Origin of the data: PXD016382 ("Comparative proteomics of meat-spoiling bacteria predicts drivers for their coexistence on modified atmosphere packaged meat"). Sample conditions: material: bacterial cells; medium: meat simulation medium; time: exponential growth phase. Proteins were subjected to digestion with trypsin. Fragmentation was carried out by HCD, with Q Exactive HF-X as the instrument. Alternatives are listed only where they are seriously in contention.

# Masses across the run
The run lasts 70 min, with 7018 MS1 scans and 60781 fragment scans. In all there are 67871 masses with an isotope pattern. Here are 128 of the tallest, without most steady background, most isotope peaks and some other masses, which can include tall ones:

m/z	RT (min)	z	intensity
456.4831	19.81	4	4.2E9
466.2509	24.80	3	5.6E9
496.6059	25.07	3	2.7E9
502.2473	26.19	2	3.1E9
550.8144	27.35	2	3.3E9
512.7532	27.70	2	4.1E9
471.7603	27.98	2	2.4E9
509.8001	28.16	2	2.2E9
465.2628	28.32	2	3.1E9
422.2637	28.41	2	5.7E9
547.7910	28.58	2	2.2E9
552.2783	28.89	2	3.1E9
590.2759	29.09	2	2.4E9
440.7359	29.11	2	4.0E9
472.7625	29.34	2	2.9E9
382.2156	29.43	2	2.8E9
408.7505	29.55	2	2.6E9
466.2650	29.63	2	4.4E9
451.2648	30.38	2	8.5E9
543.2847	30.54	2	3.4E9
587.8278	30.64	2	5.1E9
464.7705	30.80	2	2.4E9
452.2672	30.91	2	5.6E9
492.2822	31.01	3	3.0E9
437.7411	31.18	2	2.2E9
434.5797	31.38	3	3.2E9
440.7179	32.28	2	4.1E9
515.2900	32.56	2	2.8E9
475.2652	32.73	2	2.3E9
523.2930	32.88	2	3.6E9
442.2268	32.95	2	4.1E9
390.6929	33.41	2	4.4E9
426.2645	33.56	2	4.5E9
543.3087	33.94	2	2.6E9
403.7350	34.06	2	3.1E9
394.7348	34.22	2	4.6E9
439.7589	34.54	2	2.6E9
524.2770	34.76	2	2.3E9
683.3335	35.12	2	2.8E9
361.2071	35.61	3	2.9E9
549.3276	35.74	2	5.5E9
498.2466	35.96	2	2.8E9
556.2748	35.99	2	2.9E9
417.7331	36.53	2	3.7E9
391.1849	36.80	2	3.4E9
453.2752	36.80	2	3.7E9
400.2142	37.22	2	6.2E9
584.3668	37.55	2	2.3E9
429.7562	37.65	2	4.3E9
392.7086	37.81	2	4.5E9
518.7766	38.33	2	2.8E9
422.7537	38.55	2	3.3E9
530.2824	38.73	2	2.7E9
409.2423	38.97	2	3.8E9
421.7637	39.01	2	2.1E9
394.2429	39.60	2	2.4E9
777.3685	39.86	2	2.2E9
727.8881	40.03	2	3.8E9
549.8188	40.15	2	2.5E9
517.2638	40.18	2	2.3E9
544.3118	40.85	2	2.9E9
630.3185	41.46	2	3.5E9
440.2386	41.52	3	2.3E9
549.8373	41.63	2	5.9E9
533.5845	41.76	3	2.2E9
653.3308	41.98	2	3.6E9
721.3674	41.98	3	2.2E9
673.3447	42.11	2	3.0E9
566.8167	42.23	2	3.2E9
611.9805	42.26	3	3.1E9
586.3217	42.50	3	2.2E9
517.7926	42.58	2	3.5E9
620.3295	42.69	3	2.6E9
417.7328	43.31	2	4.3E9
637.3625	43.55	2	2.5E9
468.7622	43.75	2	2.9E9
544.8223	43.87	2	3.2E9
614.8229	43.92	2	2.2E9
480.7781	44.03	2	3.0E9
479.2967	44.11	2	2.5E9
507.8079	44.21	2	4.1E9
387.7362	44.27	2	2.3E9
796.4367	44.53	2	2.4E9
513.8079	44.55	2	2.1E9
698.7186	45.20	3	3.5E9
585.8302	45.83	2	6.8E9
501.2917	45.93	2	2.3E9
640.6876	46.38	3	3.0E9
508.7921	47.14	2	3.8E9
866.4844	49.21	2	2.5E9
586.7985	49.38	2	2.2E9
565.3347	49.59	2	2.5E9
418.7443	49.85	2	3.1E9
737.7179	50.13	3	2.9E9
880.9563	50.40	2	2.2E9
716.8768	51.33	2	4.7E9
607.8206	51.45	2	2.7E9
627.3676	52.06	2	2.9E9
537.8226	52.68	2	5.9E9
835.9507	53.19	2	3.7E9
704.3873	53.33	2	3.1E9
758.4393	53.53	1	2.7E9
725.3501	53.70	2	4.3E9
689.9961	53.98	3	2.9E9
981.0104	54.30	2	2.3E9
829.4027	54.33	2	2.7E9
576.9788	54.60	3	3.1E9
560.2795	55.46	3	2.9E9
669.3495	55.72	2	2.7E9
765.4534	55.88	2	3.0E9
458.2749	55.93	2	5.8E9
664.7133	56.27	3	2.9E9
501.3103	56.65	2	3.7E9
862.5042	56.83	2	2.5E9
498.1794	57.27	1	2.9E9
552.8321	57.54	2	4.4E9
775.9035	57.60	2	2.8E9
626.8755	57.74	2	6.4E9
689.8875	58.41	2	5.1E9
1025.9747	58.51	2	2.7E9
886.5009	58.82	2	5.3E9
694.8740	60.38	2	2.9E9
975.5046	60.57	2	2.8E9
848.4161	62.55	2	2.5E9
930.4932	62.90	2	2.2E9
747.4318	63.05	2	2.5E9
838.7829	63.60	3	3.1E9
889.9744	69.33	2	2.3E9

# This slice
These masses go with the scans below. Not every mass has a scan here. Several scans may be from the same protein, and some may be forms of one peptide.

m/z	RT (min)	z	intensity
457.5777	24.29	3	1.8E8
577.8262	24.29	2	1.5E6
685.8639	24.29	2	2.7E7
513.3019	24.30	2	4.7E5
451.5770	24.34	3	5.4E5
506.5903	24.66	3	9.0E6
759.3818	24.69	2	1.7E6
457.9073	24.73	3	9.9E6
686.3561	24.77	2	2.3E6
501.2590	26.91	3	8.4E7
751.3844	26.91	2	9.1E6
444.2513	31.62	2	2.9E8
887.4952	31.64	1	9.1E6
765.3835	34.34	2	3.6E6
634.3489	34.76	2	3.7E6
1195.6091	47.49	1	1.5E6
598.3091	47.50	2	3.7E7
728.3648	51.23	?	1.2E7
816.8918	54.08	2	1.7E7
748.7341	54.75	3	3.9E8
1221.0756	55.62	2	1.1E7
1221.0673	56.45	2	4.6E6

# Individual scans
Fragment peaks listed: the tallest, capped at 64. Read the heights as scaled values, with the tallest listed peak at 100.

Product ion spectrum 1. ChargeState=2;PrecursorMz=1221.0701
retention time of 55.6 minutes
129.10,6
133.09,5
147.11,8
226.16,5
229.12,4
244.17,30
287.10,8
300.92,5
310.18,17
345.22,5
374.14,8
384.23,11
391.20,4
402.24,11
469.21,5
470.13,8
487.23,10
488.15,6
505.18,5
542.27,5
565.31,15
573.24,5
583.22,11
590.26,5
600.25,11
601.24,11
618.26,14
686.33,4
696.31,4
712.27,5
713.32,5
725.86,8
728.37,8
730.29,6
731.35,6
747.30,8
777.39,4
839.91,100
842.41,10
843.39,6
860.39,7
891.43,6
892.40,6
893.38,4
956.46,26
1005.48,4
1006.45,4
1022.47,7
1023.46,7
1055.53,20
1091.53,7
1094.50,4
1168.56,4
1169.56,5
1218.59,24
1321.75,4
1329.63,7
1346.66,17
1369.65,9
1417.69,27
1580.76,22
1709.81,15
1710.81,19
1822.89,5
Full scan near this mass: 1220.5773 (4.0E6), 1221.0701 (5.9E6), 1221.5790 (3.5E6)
Best match: ISNGDMLEYAQYVNNYYGTPK at M+1
Est. probability: 99%
Source protein: Guanylate kinase (gmk, A0AB35FXS9)
Peak identities: 129.10 -> y1-H2O+; 147.11 -> y1+; 226.16 -> y2-H2O+; 244.17 -> y2+; 287.10 -> int. NGD; 345.22 -> y3+; 374.14 -> int. SNGD; 384.23 -> y4-H2O+; 391.20 -> int. QYV; 402.24 -> y4+; 469.21 -> b5-H2O+; 487.23 -> b5+; 565.31 -> y5+; 590.26 -> a6+; 600.25 -> b6-H2O+; 601.24 -> b6-NH3+; 618.26 -> b6+; 728.37 -> y6+; 731.35 -> b7+; 842.41 -> y7+; 860.39 -> b8+; 956.46 -> y8+; 1023.46 -> b9+; 1055.53 -> y9+; 1094.50 -> b10+; 1218.59 -> y10+; 1329.63 -> y11-NH3+; 1346.66 -> y11+; 1417.69 -> y12+; 1580.76 -> y13+; 1709.81 -> y14+; 1710.81 -> y14+ iso1; 1822.89 -> y15+

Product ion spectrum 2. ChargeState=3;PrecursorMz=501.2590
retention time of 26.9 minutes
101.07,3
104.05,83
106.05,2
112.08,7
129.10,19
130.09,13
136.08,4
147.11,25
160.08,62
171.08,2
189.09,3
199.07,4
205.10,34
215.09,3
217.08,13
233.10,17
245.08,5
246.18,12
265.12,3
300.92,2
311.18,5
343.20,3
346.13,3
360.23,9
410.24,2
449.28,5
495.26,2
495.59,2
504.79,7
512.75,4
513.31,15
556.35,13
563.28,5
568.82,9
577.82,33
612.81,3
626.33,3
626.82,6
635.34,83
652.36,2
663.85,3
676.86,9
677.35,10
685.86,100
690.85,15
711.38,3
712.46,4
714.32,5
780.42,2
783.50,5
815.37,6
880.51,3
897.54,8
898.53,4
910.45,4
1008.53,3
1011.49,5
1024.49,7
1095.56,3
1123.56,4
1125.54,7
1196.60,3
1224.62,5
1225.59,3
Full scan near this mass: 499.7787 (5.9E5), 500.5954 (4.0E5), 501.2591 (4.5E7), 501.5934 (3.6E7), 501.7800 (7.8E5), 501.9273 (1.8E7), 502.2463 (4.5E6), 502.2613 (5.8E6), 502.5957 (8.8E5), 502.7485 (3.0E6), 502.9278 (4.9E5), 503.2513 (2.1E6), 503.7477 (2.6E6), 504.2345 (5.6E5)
Best match: MTDEQNARPVNVK
Est. probability: 99%
Source protein: DUF4044 domain-containing protein (KII88_03825, A0AB35FYA8)
Peak identities: 101.07 -> imm(Q); 104.05 -> imm(M); 129.10 -> y1-H2O+; 130.09 -> y1-NH3+; 147.11 -> y1+; 189.09 -> int. TD-CO; 199.07 -> int. TD-H2O; 205.10 -> a2+; 215.09 -> b2-H2O+; 217.08 -> int. TD; 233.10 -> b2+; 245.08 -> int. DE; 246.18 -> y2+; 311.18 -> int. PVN; 343.20 -> y3-NH3+; 346.13 -> int. TDE; 360.23 -> y3+; 410.24 -> int. PVNV; 449.28 -> y8++; 495.26 -> precursor-H2O+++; 495.59 -> precursor-NH3+++; 504.79 -> y9-NH3++; 513.31 -> y9++; 556.35 -> y5+; 568.82 -> y10-H2O++; 577.82 -> y10++; 626.33 -> y11-H2O++; 626.82 -> y11-NH3++; 635.34 -> y11++; 676.86 -> y12-H2O++; 677.35 -> y12-NH3++; 685.86 -> y12++; 712.46 -> y6+; 783.50 -> y7+; 880.51 -> y8-NH3+; 897.54 -> y8+

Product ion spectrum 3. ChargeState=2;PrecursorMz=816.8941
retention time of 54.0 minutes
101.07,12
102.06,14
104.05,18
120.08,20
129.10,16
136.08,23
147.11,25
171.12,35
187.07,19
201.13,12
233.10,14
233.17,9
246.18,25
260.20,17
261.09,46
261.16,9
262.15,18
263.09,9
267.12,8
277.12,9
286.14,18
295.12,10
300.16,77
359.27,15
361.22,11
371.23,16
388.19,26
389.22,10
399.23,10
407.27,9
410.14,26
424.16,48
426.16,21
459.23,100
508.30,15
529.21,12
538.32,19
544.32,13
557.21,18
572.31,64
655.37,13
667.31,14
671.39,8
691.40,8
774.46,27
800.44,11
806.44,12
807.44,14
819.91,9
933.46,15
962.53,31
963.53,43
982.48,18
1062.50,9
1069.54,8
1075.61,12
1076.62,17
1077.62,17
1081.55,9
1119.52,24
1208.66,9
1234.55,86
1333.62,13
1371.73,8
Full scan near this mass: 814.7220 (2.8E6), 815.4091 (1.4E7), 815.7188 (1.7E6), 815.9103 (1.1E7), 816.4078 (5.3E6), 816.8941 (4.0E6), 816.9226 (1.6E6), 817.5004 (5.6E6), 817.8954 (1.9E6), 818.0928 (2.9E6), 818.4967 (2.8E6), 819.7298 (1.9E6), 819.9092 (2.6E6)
Best match: IGEVN(deam)GEDYFFVSR
Est. probability: 99%
Source protein: Guanylate kinase (gmk, A0AB35FXS9)
Peak identities: 102.06 -> imm(E); 120.08 -> imm(F); 136.08 -> imm(Y); 171.12 -> b2+; 262.15 -> y2+; 286.14 -> int. GEV; 300.16 -> b3+; 361.22 -> y3+; 371.23 -> a4+; 399.23 -> b4+; 508.30 -> y4+; 655.37 -> y5+; 667.31 -> y11++; 933.46 -> y7+; 1062.50 -> y8+; 1119.52 -> y9+; 1234.55 -> y10+; 1333.62 -> y11+

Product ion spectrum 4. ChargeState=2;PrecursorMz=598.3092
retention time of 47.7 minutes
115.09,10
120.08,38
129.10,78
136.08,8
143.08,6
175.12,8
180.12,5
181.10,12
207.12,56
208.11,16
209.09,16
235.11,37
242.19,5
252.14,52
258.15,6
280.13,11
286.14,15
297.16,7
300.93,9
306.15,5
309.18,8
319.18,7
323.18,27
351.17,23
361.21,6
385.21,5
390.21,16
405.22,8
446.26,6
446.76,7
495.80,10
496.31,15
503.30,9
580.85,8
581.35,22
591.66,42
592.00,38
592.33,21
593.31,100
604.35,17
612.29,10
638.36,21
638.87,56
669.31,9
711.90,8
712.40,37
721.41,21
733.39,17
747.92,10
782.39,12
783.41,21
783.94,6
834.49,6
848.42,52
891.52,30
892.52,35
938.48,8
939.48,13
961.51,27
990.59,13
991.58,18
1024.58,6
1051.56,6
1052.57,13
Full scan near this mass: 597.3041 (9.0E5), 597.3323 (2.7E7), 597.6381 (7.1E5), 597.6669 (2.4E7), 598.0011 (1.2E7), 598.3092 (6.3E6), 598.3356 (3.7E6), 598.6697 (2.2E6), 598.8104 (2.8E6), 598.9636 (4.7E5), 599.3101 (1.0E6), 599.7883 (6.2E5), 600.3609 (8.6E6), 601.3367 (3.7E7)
Best match: SFIDETLASGR
Est. probability: 99%
Source protein: Guanylate kinase (gmk, A0AB35FXS9)
Peak identities: 120.08 -> imm(F); 175.12 -> y1+; 207.12 -> a2+; 235.11 -> b2+; 319.18 -> y3+; 390.21 -> y4+; 503.30 -> y5+; 604.35 -> y6+; 733.39 -> y7+; 848.42 -> y8+; 961.51 -> y9+
Another precursor seems to contribute: QPAAFNGIVGLKPTYGR (3+, m/z 597.00): 297.16 -> b3+; 593.31 -> y5+; 721.41 -> y6+; 891.52 -> y8+; 990.59 -> y9+

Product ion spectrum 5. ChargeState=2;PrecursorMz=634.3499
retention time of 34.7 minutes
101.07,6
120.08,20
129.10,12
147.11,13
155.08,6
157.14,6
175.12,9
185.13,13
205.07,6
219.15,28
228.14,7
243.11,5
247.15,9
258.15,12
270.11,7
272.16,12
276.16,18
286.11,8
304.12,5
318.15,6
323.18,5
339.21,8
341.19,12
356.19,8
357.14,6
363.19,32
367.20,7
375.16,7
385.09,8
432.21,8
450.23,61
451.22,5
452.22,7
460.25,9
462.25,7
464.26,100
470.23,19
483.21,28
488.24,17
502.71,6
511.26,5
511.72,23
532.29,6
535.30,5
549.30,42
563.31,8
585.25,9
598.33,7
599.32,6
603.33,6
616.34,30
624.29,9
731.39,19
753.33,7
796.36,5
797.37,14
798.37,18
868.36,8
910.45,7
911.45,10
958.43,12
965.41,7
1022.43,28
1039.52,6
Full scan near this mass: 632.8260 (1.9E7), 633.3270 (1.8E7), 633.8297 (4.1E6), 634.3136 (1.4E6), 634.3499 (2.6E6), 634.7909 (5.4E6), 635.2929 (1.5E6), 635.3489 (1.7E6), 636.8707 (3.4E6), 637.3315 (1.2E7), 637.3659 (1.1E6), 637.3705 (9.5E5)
Best match: no peptide assigned

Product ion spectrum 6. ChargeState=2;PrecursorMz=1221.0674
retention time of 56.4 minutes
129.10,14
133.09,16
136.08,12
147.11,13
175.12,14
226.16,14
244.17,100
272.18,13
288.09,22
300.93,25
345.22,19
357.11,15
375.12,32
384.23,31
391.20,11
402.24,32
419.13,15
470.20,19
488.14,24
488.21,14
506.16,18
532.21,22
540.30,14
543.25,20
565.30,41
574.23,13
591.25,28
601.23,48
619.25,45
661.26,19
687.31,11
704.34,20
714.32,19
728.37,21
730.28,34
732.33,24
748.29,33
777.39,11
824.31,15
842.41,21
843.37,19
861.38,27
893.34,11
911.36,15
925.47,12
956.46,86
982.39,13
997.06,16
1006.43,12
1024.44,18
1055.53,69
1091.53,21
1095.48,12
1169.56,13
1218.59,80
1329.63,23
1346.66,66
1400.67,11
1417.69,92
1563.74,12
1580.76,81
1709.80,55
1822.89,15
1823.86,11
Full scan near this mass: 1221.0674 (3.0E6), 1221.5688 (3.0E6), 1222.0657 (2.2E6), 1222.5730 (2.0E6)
Best match: ISN(deam)GDMLEYAQYVNNYYGTPK
Est. probability: 90%
Source protein: Guanylate kinase (gmk, A0AB35FXS9)
Peak identities: 129.10 -> y1-H2O+; 136.08 -> imm(Y); 147.11 -> y1+; 226.16 -> y2-H2O+; 244.17 -> y2+; 288.09 -> int. N(deam)GD; 345.22 -> y3+; 375.12 -> int. SN(deam)GD; 384.23 -> y4-H2O+; 402.24 -> y4+; 419.13 -> int. N(deam)GDM; 470.20 -> b5-H2O+; 488.21 -> b5+; 565.30 -> y5+; 591.25 -> a6+; 601.23 -> b6-H2O+; 619.25 -> b6+; 704.34 -> a7+; 714.32 -> b7-H2O+; 728.37 -> y6+; 732.33 -> b7+; 842.41 -> y7+; 843.37 -> b8-H2O+; 861.38 -> b8+; 956.46 -> y8+; 1006.43 -> b9-H2O+; 1024.44 -> b9+; 1055.53 -> y9+; 1095.48 -> b10+; 1218.59 -> y10+; 1329.63 -> y11-NH3+; 1346.66 -> y11+; 1400.67 -> y12-NH3+; 1417.69 -> y12+; 1563.74 -> y13-NH3+; 1580.76 -> y13+; 1709.80 -> y14+; 1822.89 -> y15+

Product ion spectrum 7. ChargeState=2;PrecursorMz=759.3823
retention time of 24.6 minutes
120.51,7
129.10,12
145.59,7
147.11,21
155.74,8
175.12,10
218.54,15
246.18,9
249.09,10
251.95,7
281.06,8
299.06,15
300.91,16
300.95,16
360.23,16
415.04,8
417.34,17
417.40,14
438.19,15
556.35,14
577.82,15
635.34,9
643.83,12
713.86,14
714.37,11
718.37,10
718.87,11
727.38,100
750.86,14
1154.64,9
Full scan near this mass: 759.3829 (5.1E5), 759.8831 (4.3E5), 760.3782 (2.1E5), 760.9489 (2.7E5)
Against scan 2, this peptide measures about 15.99 Da heavier. The peaks in common include that scan's y1+, y2+, y3+, y5+, y10++ and y11++. Moved by the same mass: scan 2's b2+ to 249.09.
Best match: M(ox)TDEQNARPVNVK
Est. probability: 99%
Source protein: DUF4044 domain-containing protein (KII88_03825, A0AB35FYA8)
Peak identities: 129.10 -> y1-H2O+; 147.11 -> y1+; 246.18 -> y2+; 249.09 -> b2+; 360.23 -> y3+; 556.35 -> y5+; 577.82 -> y10++; 635.34 -> y11++; 727.38 -> precursor-CH4SO++; 750.86 -> precursor-NH3++; 1154.64 -> y10+

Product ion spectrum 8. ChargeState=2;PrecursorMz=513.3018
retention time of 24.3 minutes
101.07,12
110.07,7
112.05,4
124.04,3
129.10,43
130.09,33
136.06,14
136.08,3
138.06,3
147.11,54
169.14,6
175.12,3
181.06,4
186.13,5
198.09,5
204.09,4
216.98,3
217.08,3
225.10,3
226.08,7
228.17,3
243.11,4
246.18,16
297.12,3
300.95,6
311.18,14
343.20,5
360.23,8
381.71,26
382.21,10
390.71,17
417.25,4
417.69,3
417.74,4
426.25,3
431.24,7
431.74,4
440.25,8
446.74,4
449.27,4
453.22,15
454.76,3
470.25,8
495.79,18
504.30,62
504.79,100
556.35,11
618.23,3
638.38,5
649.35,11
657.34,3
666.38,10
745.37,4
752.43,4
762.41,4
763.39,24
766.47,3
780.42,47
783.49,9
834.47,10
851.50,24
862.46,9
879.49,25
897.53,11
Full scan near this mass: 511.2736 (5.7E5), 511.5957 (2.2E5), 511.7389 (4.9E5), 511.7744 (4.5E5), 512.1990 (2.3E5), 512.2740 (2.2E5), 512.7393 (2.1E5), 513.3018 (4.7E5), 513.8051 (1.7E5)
Compared with scan 2, this peptide measures about 476.17 Da lighter. The peaks in common include that scan's y1+, y2+, y3+, y5+, y7+ and y8++.
Best match: QNARPVNVK
Est. probability: 99%
Source protein: DUF4044 domain-containing protein (KII88_03825, A0AB35FYA8)
Peak identities: 101.07 -> a1+; 129.10 -> y1-H2O+; 130.09 -> y1-NH3+; 147.11 -> y1+; 225.10 -> b2-H2O+; 226.08 -> b2-NH3+; 228.17 -> y2-H2O+; 243.11 -> b2+; 246.18 -> y2+; 297.12 -> b3-NH3+; 311.18 -> int. PVN; 343.20 -> y3-NH3+; 360.23 -> y3+; 381.71 -> b7-H2O++; 382.21 -> b7-NH3++; 390.71 -> b7++; 431.24 -> b8-H2O++; 431.74 -> b8-NH3++; 440.25 -> b8++; 449.27 -> y8++; 453.22 -> b4-NH3+; 470.25 -> b4+; 504.30 -> precursor-H2O++; 504.79 -> precursor-NH3++; 556.35 -> y5+; 638.38 -> a6+; 649.35 -> b6-NH3+; 666.38 -> b6+; 752.43 -> a7+; 762.41 -> b7-H2O+; 763.39 -> b7-NH3+; 766.47 -> y7-NH3+; 780.42 -> b7+; 783.49 -> y7+; 851.50 -> a8+; 862.46 -> b8-NH3+; 879.49 -> b8+

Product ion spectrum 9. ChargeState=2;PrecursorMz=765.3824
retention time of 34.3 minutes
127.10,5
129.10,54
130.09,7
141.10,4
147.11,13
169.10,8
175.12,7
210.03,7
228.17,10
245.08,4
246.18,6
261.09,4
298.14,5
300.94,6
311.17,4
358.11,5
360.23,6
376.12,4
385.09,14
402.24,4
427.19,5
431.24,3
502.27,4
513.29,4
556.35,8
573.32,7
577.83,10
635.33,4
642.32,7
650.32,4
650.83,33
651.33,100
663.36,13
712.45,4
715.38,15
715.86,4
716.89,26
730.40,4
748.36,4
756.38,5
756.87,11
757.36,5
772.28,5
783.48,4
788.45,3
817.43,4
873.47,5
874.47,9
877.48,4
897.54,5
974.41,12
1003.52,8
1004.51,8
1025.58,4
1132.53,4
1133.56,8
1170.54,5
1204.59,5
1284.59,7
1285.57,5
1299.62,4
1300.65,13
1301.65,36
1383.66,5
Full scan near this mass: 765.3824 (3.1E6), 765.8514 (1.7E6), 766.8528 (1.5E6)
Compared with scan 2, this peptide measures about 28.00 Da heavier. Shared peaks include that scan's y3+, y5+, y6+, y7+, y8+, y9++, y10++ and y11++. Shifted by that mass: that scan's b2+ to 261.09.
Best match: (fo)-MTDEQNARPVNVK
Est. probability: 55%
Other possibilities: MT(fo)DEQNARPVNVK - 30%
Positional isomers that this scan does not fully resolve.
Source protein: DUF4044 domain-containing protein (KII88_03825, A0AB35FYA8)
Peak identities (first sequence): 129.10 -> y1-H2O+; 130.09 -> y1-NH3+; 147.11 -> y1+; 228.17 -> y2-H2O+; 246.18 -> y2+; 261.09 -> b2+; 311.17 -> int. PVN; 358.11 -> b3-H2O+; 360.23 -> y3+; 376.12 -> b3+; 513.29 -> y9++; 556.35 -> y5+; 577.83 -> y10++; 635.33 -> y11++; 712.45 -> y6+; 756.38 -> precursor-H2O++; 756.87 -> precursor-NH3++; 783.48 -> y7+; 897.54 -> y8+; 974.41 -> b8+; 1025.58 -> y9+; 1170.54 -> b10+; 1284.59 -> b11+; 1383.66 -> b12+

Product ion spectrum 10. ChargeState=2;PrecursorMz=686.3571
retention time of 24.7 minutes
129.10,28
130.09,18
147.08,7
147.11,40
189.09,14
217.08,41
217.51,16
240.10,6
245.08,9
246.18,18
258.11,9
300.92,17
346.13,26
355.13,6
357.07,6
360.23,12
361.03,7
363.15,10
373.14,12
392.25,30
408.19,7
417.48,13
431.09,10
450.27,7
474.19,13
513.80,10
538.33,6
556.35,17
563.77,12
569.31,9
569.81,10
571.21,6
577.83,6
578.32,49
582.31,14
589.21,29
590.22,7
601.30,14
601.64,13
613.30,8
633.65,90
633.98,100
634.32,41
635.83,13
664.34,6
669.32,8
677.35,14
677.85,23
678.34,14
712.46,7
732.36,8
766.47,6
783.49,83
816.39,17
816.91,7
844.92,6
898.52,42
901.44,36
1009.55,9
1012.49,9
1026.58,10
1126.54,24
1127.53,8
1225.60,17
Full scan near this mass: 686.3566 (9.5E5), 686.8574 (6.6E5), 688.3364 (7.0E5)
Against scan 2, this peptide measures about 130.06 Da lighter. Shared peaks include scan 2's y1+, y2+, y3+, y5+, y6+ and y7+.
Best match: TDEQN(deam)ARPVNVK
Est. probability: 99%
Source protein: DUF4044 domain-containing protein (KII88_03825, A0AB35FYA8)
Peak identities: 129.10 -> y1-H2O+; 130.09 -> y1-NH3+; 147.11 -> y1+; 189.09 -> a2+; 217.08 -> b2+; 240.10 -> int. EQ-H2O; 245.08 -> int. DE; 246.18 -> y2+; 258.11 -> int. EQ; 346.13 -> b3+; 355.13 -> int. DEQ-H2O; 360.23 -> y3+; 373.14 -> int. DEQ; 392.25 -> y7++; 474.19 -> b4+; 513.80 -> y9++; 556.35 -> y5+; 563.77 -> b10++; 569.31 -> y10-H2O++; 569.81 -> y10-H2O++ iso1; 571.21 -> b5-H2O+; 578.32 -> y10++; 589.21 -> b5+; 613.30 -> b11++; 635.83 -> y11++; 677.35 -> precursor-H2O++; 677.85 -> precursor-NH3++; 712.46 -> y6+; 766.47 -> y7-NH3+; 783.49 -> y7+; 898.52 -> y8+; 1009.55 -> y9-NH3+; 1012.49 -> b9+; 1026.58 -> y9+; 1225.60 -> b11+

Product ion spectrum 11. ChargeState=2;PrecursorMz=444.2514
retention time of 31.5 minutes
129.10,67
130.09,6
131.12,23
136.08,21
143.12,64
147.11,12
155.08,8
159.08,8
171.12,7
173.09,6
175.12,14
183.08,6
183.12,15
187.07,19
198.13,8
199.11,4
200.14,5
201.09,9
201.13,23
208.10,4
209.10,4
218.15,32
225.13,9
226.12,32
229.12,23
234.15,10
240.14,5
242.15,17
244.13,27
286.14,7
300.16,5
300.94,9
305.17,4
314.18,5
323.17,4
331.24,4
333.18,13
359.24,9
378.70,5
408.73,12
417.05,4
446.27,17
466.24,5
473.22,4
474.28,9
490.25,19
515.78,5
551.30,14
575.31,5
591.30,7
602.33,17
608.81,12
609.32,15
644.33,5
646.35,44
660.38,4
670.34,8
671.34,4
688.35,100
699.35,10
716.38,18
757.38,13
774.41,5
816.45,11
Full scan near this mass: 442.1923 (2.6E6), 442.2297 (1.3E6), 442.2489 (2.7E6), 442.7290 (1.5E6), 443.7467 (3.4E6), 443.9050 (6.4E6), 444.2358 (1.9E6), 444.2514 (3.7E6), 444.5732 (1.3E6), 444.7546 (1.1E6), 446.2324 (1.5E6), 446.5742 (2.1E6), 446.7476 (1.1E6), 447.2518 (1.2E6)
Best match: LQAEIDAK
Est. probability: 99%
Source protein: DUF4044 domain-containing protein (KII88_03825, A0AB35FYA8)
Peak identities: 129.10 -> y1-H2O+; 130.09 -> y1-NH3+; 147.11 -> y1+; 200.14 -> y2-H2O+; 201.13 -> y2-NH3+; 218.15 -> y2+; 225.13 -> b2-NH3+; 242.15 -> b2+; 314.18 -> int. AEI; 333.18 -> y3+; 378.70 -> y7-H2O++; 446.27 -> y4+; 575.31 -> y5+; 646.35 -> y6+; 670.34 -> b6+; 757.38 -> y7-NH3+; 774.41 -> y7+
Another precursor seems to contribute: IDAVDKPTPMSR (3+, m/z 443.91): 175.12 -> y1+; 229.12 -> b2+; 300.16 -> b3+; 490.25 -> y4+; 688.35 -> y6+; 816.45 -> y7+

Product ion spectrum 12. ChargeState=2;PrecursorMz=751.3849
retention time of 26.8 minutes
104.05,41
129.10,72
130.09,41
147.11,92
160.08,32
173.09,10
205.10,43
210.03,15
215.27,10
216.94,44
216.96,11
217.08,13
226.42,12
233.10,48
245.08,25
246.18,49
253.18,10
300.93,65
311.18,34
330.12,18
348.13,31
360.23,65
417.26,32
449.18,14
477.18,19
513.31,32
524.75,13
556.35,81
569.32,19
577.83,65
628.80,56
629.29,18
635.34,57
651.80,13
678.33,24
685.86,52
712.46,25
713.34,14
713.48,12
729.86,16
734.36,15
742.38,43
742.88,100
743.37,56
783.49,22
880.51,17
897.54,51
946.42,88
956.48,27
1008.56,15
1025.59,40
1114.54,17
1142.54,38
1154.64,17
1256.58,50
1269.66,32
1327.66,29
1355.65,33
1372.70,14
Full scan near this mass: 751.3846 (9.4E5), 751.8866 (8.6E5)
The same neutral mass as scan 2, at another charge and at about the same time. The peaks in common include that scan's y5+, y6+, y7+, y8+, y9++, y10++, y11++ and y12++.
Best match: MTDEQNARPVNVK
Est. probability: 99%
Source protein: DUF4044 domain-containing protein (KII88_03825, A0AB35FYA8)
Peak identities: 104.05 -> imm(M); 129.10 -> y1-H2O+; 130.09 -> y1-NH3+; 147.11 -> y1+; 205.10 -> a2+; 217.08 -> int. TD; 233.10 -> b2+; 245.08 -> int. DE; 246.18 -> y2+; 311.18 -> int. PVN; 330.12 -> b3-H2O+; 348.13 -> b3+; 360.23 -> y3+; 449.18 -> a4+; 477.18 -> b4+; 513.31 -> y9++; 556.35 -> y5+; 569.32 -> y10-NH3++; 577.83 -> y10++; 628.80 -> b11++; 635.34 -> y11++; 678.33 -> b12++; 685.86 -> y12++; 712.46 -> y6+; 742.38 -> precursor-H2O++; 742.88 -> precursor-NH3++; 783.49 -> y7+; 880.51 -> y8-NH3+; 897.54 -> y8+; 946.42 -> b8+; 1008.56 -> y9-NH3+; 1025.59 -> y9+; 1114.54 -> a10+; 1142.54 -> b10+; 1154.64 -> y10+; 1256.58 -> b11+; 1269.66 -> y11+; 1327.66 -> a12+; 1355.65 -> b12+

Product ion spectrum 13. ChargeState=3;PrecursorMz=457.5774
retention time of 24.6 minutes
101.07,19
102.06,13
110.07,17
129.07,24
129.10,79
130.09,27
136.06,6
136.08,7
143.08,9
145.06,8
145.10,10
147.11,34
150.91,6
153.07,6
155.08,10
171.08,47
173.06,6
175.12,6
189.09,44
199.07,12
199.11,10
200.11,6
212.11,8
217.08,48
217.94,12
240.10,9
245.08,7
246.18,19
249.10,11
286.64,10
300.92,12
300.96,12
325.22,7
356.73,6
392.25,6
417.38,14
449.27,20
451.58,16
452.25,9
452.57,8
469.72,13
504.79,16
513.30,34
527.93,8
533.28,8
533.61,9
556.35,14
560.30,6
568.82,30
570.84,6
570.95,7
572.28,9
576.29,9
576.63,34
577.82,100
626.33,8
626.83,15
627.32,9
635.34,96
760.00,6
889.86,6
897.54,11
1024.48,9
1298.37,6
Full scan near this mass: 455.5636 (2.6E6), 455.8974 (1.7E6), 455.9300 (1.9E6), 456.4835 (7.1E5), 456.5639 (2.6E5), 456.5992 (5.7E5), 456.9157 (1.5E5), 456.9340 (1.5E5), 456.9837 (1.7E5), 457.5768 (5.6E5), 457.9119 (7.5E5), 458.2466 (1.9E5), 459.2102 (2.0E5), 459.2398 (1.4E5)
Compared with scan 10, this peptide measures about 0.99 Da lighter. The peaks in common include that scan's b2+, y1+, y2+, y5+ and y7++. Shifted by that mass, divided by the ion's charge: that scan's y8+ to 897.54, y9++ to 513.30, y10++ to 577.82, y11++ to 635.34.
Best match: TDEQNARPVNVK
Est. probability: 99%
Source protein: DUF4044 domain-containing protein (KII88_03825, A0AB35FYA8)
Peak identities: 101.07 -> imm(Q); 102.06 -> imm(E); 129.10 -> y1-H2O+; 130.09 -> y1-NH3+; 147.11 -> y1+; 189.09 -> a2+; 199.07 -> b2-H2O+; 217.08 -> b2+; 245.08 -> int. DE; 246.18 -> y2+; 356.73 -> y6++; 392.25 -> y7++; 449.27 -> y8++; 451.58 -> precursor-H2O+++; 504.79 -> y9-NH3++; 513.30 -> y9++; 556.35 -> y5+; 568.82 -> y10-H2O++; 577.82 -> y10++; 626.33 -> y11-H2O++; 626.83 -> y11-NH3++; 635.34 -> y11++; 897.54 -> y8+

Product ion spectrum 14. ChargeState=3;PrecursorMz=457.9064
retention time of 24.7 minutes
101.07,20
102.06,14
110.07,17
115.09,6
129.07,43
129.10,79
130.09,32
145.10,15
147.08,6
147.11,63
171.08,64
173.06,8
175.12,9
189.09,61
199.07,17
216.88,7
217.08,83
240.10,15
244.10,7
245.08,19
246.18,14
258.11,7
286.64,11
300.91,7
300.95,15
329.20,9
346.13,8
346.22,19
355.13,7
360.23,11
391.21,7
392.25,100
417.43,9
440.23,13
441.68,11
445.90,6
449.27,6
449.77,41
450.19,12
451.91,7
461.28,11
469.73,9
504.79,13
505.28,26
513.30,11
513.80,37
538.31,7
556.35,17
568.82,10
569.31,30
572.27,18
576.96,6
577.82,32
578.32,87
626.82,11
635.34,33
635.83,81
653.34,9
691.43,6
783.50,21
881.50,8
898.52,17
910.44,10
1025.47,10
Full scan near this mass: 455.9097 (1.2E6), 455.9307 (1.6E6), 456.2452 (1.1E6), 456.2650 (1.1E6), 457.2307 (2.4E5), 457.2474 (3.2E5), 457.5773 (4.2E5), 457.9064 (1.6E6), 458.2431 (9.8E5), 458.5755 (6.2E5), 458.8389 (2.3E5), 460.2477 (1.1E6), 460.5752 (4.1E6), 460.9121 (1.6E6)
Same neutral mass as scan 10, in a different charge state and at about the same time. Shared peaks include that scan's y3+, y5+, y7+, y7++, y8+, y9++, y10++ and y11++.
Best match: TDEQN(deam)ARPVNVK
Est. probability: 99%
Source protein: DUF4044 domain-containing protein (KII88_03825, A0AB35FYA8)
Peak identities: 101.07 -> imm(Q); 102.06 -> imm(E); 129.10 -> y1-H2O+; 130.09 -> y1-NH3+; 147.11 -> y1+; 189.09 -> a2+; 199.07 -> b2-H2O+; 217.08 -> b2+; 240.10 -> int. EQ-H2O; 244.10 -> int. QN(deam); 245.08 -> int. DE; 246.18 -> y2+; 258.11 -> int. EQ; 346.13 -> b3+; 360.23 -> y3+; 392.25 -> y7++; 440.23 -> int. N(deam)ARP; 449.77 -> y8++; 505.28 -> y9-NH3++; 513.80 -> y9++; 556.35 -> y5+; 569.31 -> y10-H2O++; 578.32 -> y10++; 626.82 -> y11-H2O++; 635.83 -> y11++; 783.50 -> y7+; 881.50 -> y8-NH3+; 898.52 -> y8+

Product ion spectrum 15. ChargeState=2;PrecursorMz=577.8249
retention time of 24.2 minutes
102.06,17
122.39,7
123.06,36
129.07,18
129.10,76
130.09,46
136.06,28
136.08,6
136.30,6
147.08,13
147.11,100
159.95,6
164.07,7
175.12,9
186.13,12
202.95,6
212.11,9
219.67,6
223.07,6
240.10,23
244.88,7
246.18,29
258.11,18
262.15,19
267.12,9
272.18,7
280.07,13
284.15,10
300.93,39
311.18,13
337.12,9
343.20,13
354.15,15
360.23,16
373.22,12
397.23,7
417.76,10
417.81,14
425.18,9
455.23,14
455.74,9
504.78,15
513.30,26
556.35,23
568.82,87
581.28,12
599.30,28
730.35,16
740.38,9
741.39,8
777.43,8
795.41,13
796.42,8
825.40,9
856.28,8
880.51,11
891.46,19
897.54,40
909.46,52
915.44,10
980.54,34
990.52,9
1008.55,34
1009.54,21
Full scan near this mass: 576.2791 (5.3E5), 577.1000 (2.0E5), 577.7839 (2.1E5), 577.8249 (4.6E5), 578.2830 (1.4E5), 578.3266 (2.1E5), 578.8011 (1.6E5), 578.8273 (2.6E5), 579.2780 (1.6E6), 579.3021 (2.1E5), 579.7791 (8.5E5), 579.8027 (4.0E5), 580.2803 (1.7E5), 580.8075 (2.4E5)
Against scan 8, the neutral mass is about 129.05 Da heavier. The two peak together, so the shorter may have broken off the longer in the ion source. Shared peaks include scan 8's y1+, y2+, y3+ and y5+. Shifted by that mass, divided by the ion's charge: that scan's b4+ to 599.30 (b5+ here), b7+ to 909.46 (b8+ here), b7++ to 455.23 (b8++ here), b8+ to 1008.55 (b9+ here).
Best match: EQNARPVNVK
Est. probability: 99%
Source protein: DUF4044 domain-containing protein (KII88_03825, A0AB35FYA8)
Peak identities: 102.06 -> a1+; 129.10 -> y1-H2O+; 130.09 -> y1-NH3+; 147.11 -> y1+; 240.10 -> b2-H2O+; 246.18 -> y2+; 258.11 -> b2+; 311.18 -> int. PVN; 343.20 -> y3-NH3+; 354.15 -> b3-H2O+; 360.23 -> y3+; 425.18 -> b4-H2O+; 455.23 -> b8++; 513.30 -> y9++; 556.35 -> y5+; 568.82 -> precursor-H2O++; 581.28 -> b5-H2O+; 599.30 -> b5+; 880.51 -> y8-NH3+; 891.46 -> b8-H2O+; 897.54 -> y8+; 909.46 -> b8+; 980.54 -> a9+; 990.52 -> b9-H2O+; 1008.55 -> b9+

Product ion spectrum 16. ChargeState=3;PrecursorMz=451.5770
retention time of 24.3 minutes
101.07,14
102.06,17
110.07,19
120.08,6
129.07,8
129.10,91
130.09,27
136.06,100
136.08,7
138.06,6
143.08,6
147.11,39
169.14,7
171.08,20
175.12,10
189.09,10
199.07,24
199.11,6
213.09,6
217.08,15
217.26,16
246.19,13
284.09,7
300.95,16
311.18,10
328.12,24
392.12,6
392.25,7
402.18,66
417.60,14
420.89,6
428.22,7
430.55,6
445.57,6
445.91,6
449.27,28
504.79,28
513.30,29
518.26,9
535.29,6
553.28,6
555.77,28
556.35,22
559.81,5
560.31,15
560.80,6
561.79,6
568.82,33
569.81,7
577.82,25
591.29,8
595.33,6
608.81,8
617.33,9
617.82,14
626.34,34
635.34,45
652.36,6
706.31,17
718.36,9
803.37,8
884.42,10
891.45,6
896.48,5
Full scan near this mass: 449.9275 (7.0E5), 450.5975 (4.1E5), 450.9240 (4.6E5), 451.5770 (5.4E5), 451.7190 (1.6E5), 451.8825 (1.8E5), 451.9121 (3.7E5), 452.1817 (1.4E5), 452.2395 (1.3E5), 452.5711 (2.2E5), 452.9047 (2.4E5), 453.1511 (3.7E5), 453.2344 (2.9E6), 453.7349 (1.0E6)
Relative to scan 13, this peptide measures about 18.00 Da lighter. The peaks in common include scan 13's b2+, y1+, y2+, y5+, y7++, y8++ and y9++. Shifted by that mass, divided by the ion's charge: that scan's y10++ to 568.82, y11++ to 626.34.
Best match: TDE(-h2o)QNARPVNVK
Est. probability: 50%
Other possibilities: TD(-h2o)EQNARPVNVK - 25%; T(-h2o)DEQNARPVNVK - 15%
Positional isomers that this scan does not fully resolve.
Source protein: DUF4044 domain-containing protein (KII88_03825, A0AB35FYA8)
Peak identities (first sequence): 101.07 -> imm(Q); 129.10 -> y1-H2O+; 130.09 -> y1-NH3+; 147.11 -> y1+; 189.09 -> a2+; 199.07 -> b2-H2O+; 217.08 -> b2+; 246.19 -> y2+; 311.18 -> int. PVN; 328.12 -> b3+; 392.25 -> y7++; 445.57 -> precursor-H2O+++; 445.91 -> precursor-NH3+++; 449.27 -> y8++; 504.79 -> y9-NH3++; 513.30 -> y9++; 556.35 -> y5+; 559.81 -> y10-H2O++; 560.31 -> y10-NH3++; 568.82 -> y10++; 617.33 -> y11-H2O++; 617.82 -> y11-NH3++; 626.34 -> y11++

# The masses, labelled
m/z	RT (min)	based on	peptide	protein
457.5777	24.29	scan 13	TDEQNARPVNVK	DUF4044 domain-containing protein (A0AB35FYA8)
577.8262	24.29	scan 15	EQNARPVNVK	DUF4044 domain-containing protein (A0AB35FYA8)
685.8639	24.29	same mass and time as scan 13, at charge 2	TDEQNARPVNVK	DUF4044 domain-containing protein (A0AB35FYA8)
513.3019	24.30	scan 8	QNARPVNVK	DUF4044 domain-containing protein (A0AB35FYA8)
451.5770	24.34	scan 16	TDE(-h2o)QNARPVNVK (site uncertain)	DUF4044 domain-containing protein (A0AB35FYA8)
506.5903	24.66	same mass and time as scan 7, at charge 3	M(ox)TDEQNARPVNVK	DUF4044 domain-containing protein (A0AB35FYA8)
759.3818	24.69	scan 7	M(ox)TDEQNARPVNVK	DUF4044 domain-containing protein (A0AB35FYA8)
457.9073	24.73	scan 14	TDEQN(deam)ARPVNVK	DUF4044 domain-containing protein (A0AB35FYA8)
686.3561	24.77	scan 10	TDEQN(deam)ARPVNVK	DUF4044 domain-containing protein (A0AB35FYA8)
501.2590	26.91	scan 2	MTDEQNARPVNVK	DUF4044 domain-containing protein (A0AB35FYA8)
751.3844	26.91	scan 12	MTDEQNARPVNVK	DUF4044 domain-containing protein (A0AB35FYA8)
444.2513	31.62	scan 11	LQAEIDAK	DUF4044 domain-containing protein (A0AB35FYA8)
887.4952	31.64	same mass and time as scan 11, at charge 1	LQAEIDAK	DUF4044 domain-containing protein (A0AB35FYA8)
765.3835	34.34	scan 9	(fo)-MTDEQNARPVNVK (site uncertain)	DUF4044 domain-containing protein (A0AB35FYA8)
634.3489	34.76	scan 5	no label	-
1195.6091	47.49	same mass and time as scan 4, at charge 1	SFIDETLASGR	gmk
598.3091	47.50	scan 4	SFIDETLASGR	gmk
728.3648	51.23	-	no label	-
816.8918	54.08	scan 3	IGEVN(deam)GEDYFFVSR	gmk
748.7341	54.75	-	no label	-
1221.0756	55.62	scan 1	ISNGDMLEYAQYVNNYYGTPK at M+1	gmk
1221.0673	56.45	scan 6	ISN(deam)GDMLEYAQYVNNYYGTPK	gmk

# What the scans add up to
- Scans 1, 3, 4 and 6: 3 peptides of Guanylate kinase (gmk, A0AB35FXS9). These scans cover residues 46-59 and 66-97 of its 198 residues.
- Scans 2, 7, 8, 9, 10, 11, 12, 13, 14, 15 and 16: 5 peptides of DUF4044 domain-containing protein (KII88_03825, A0AB35FYA8). These scans cover residues 1-21 of its 68 residues.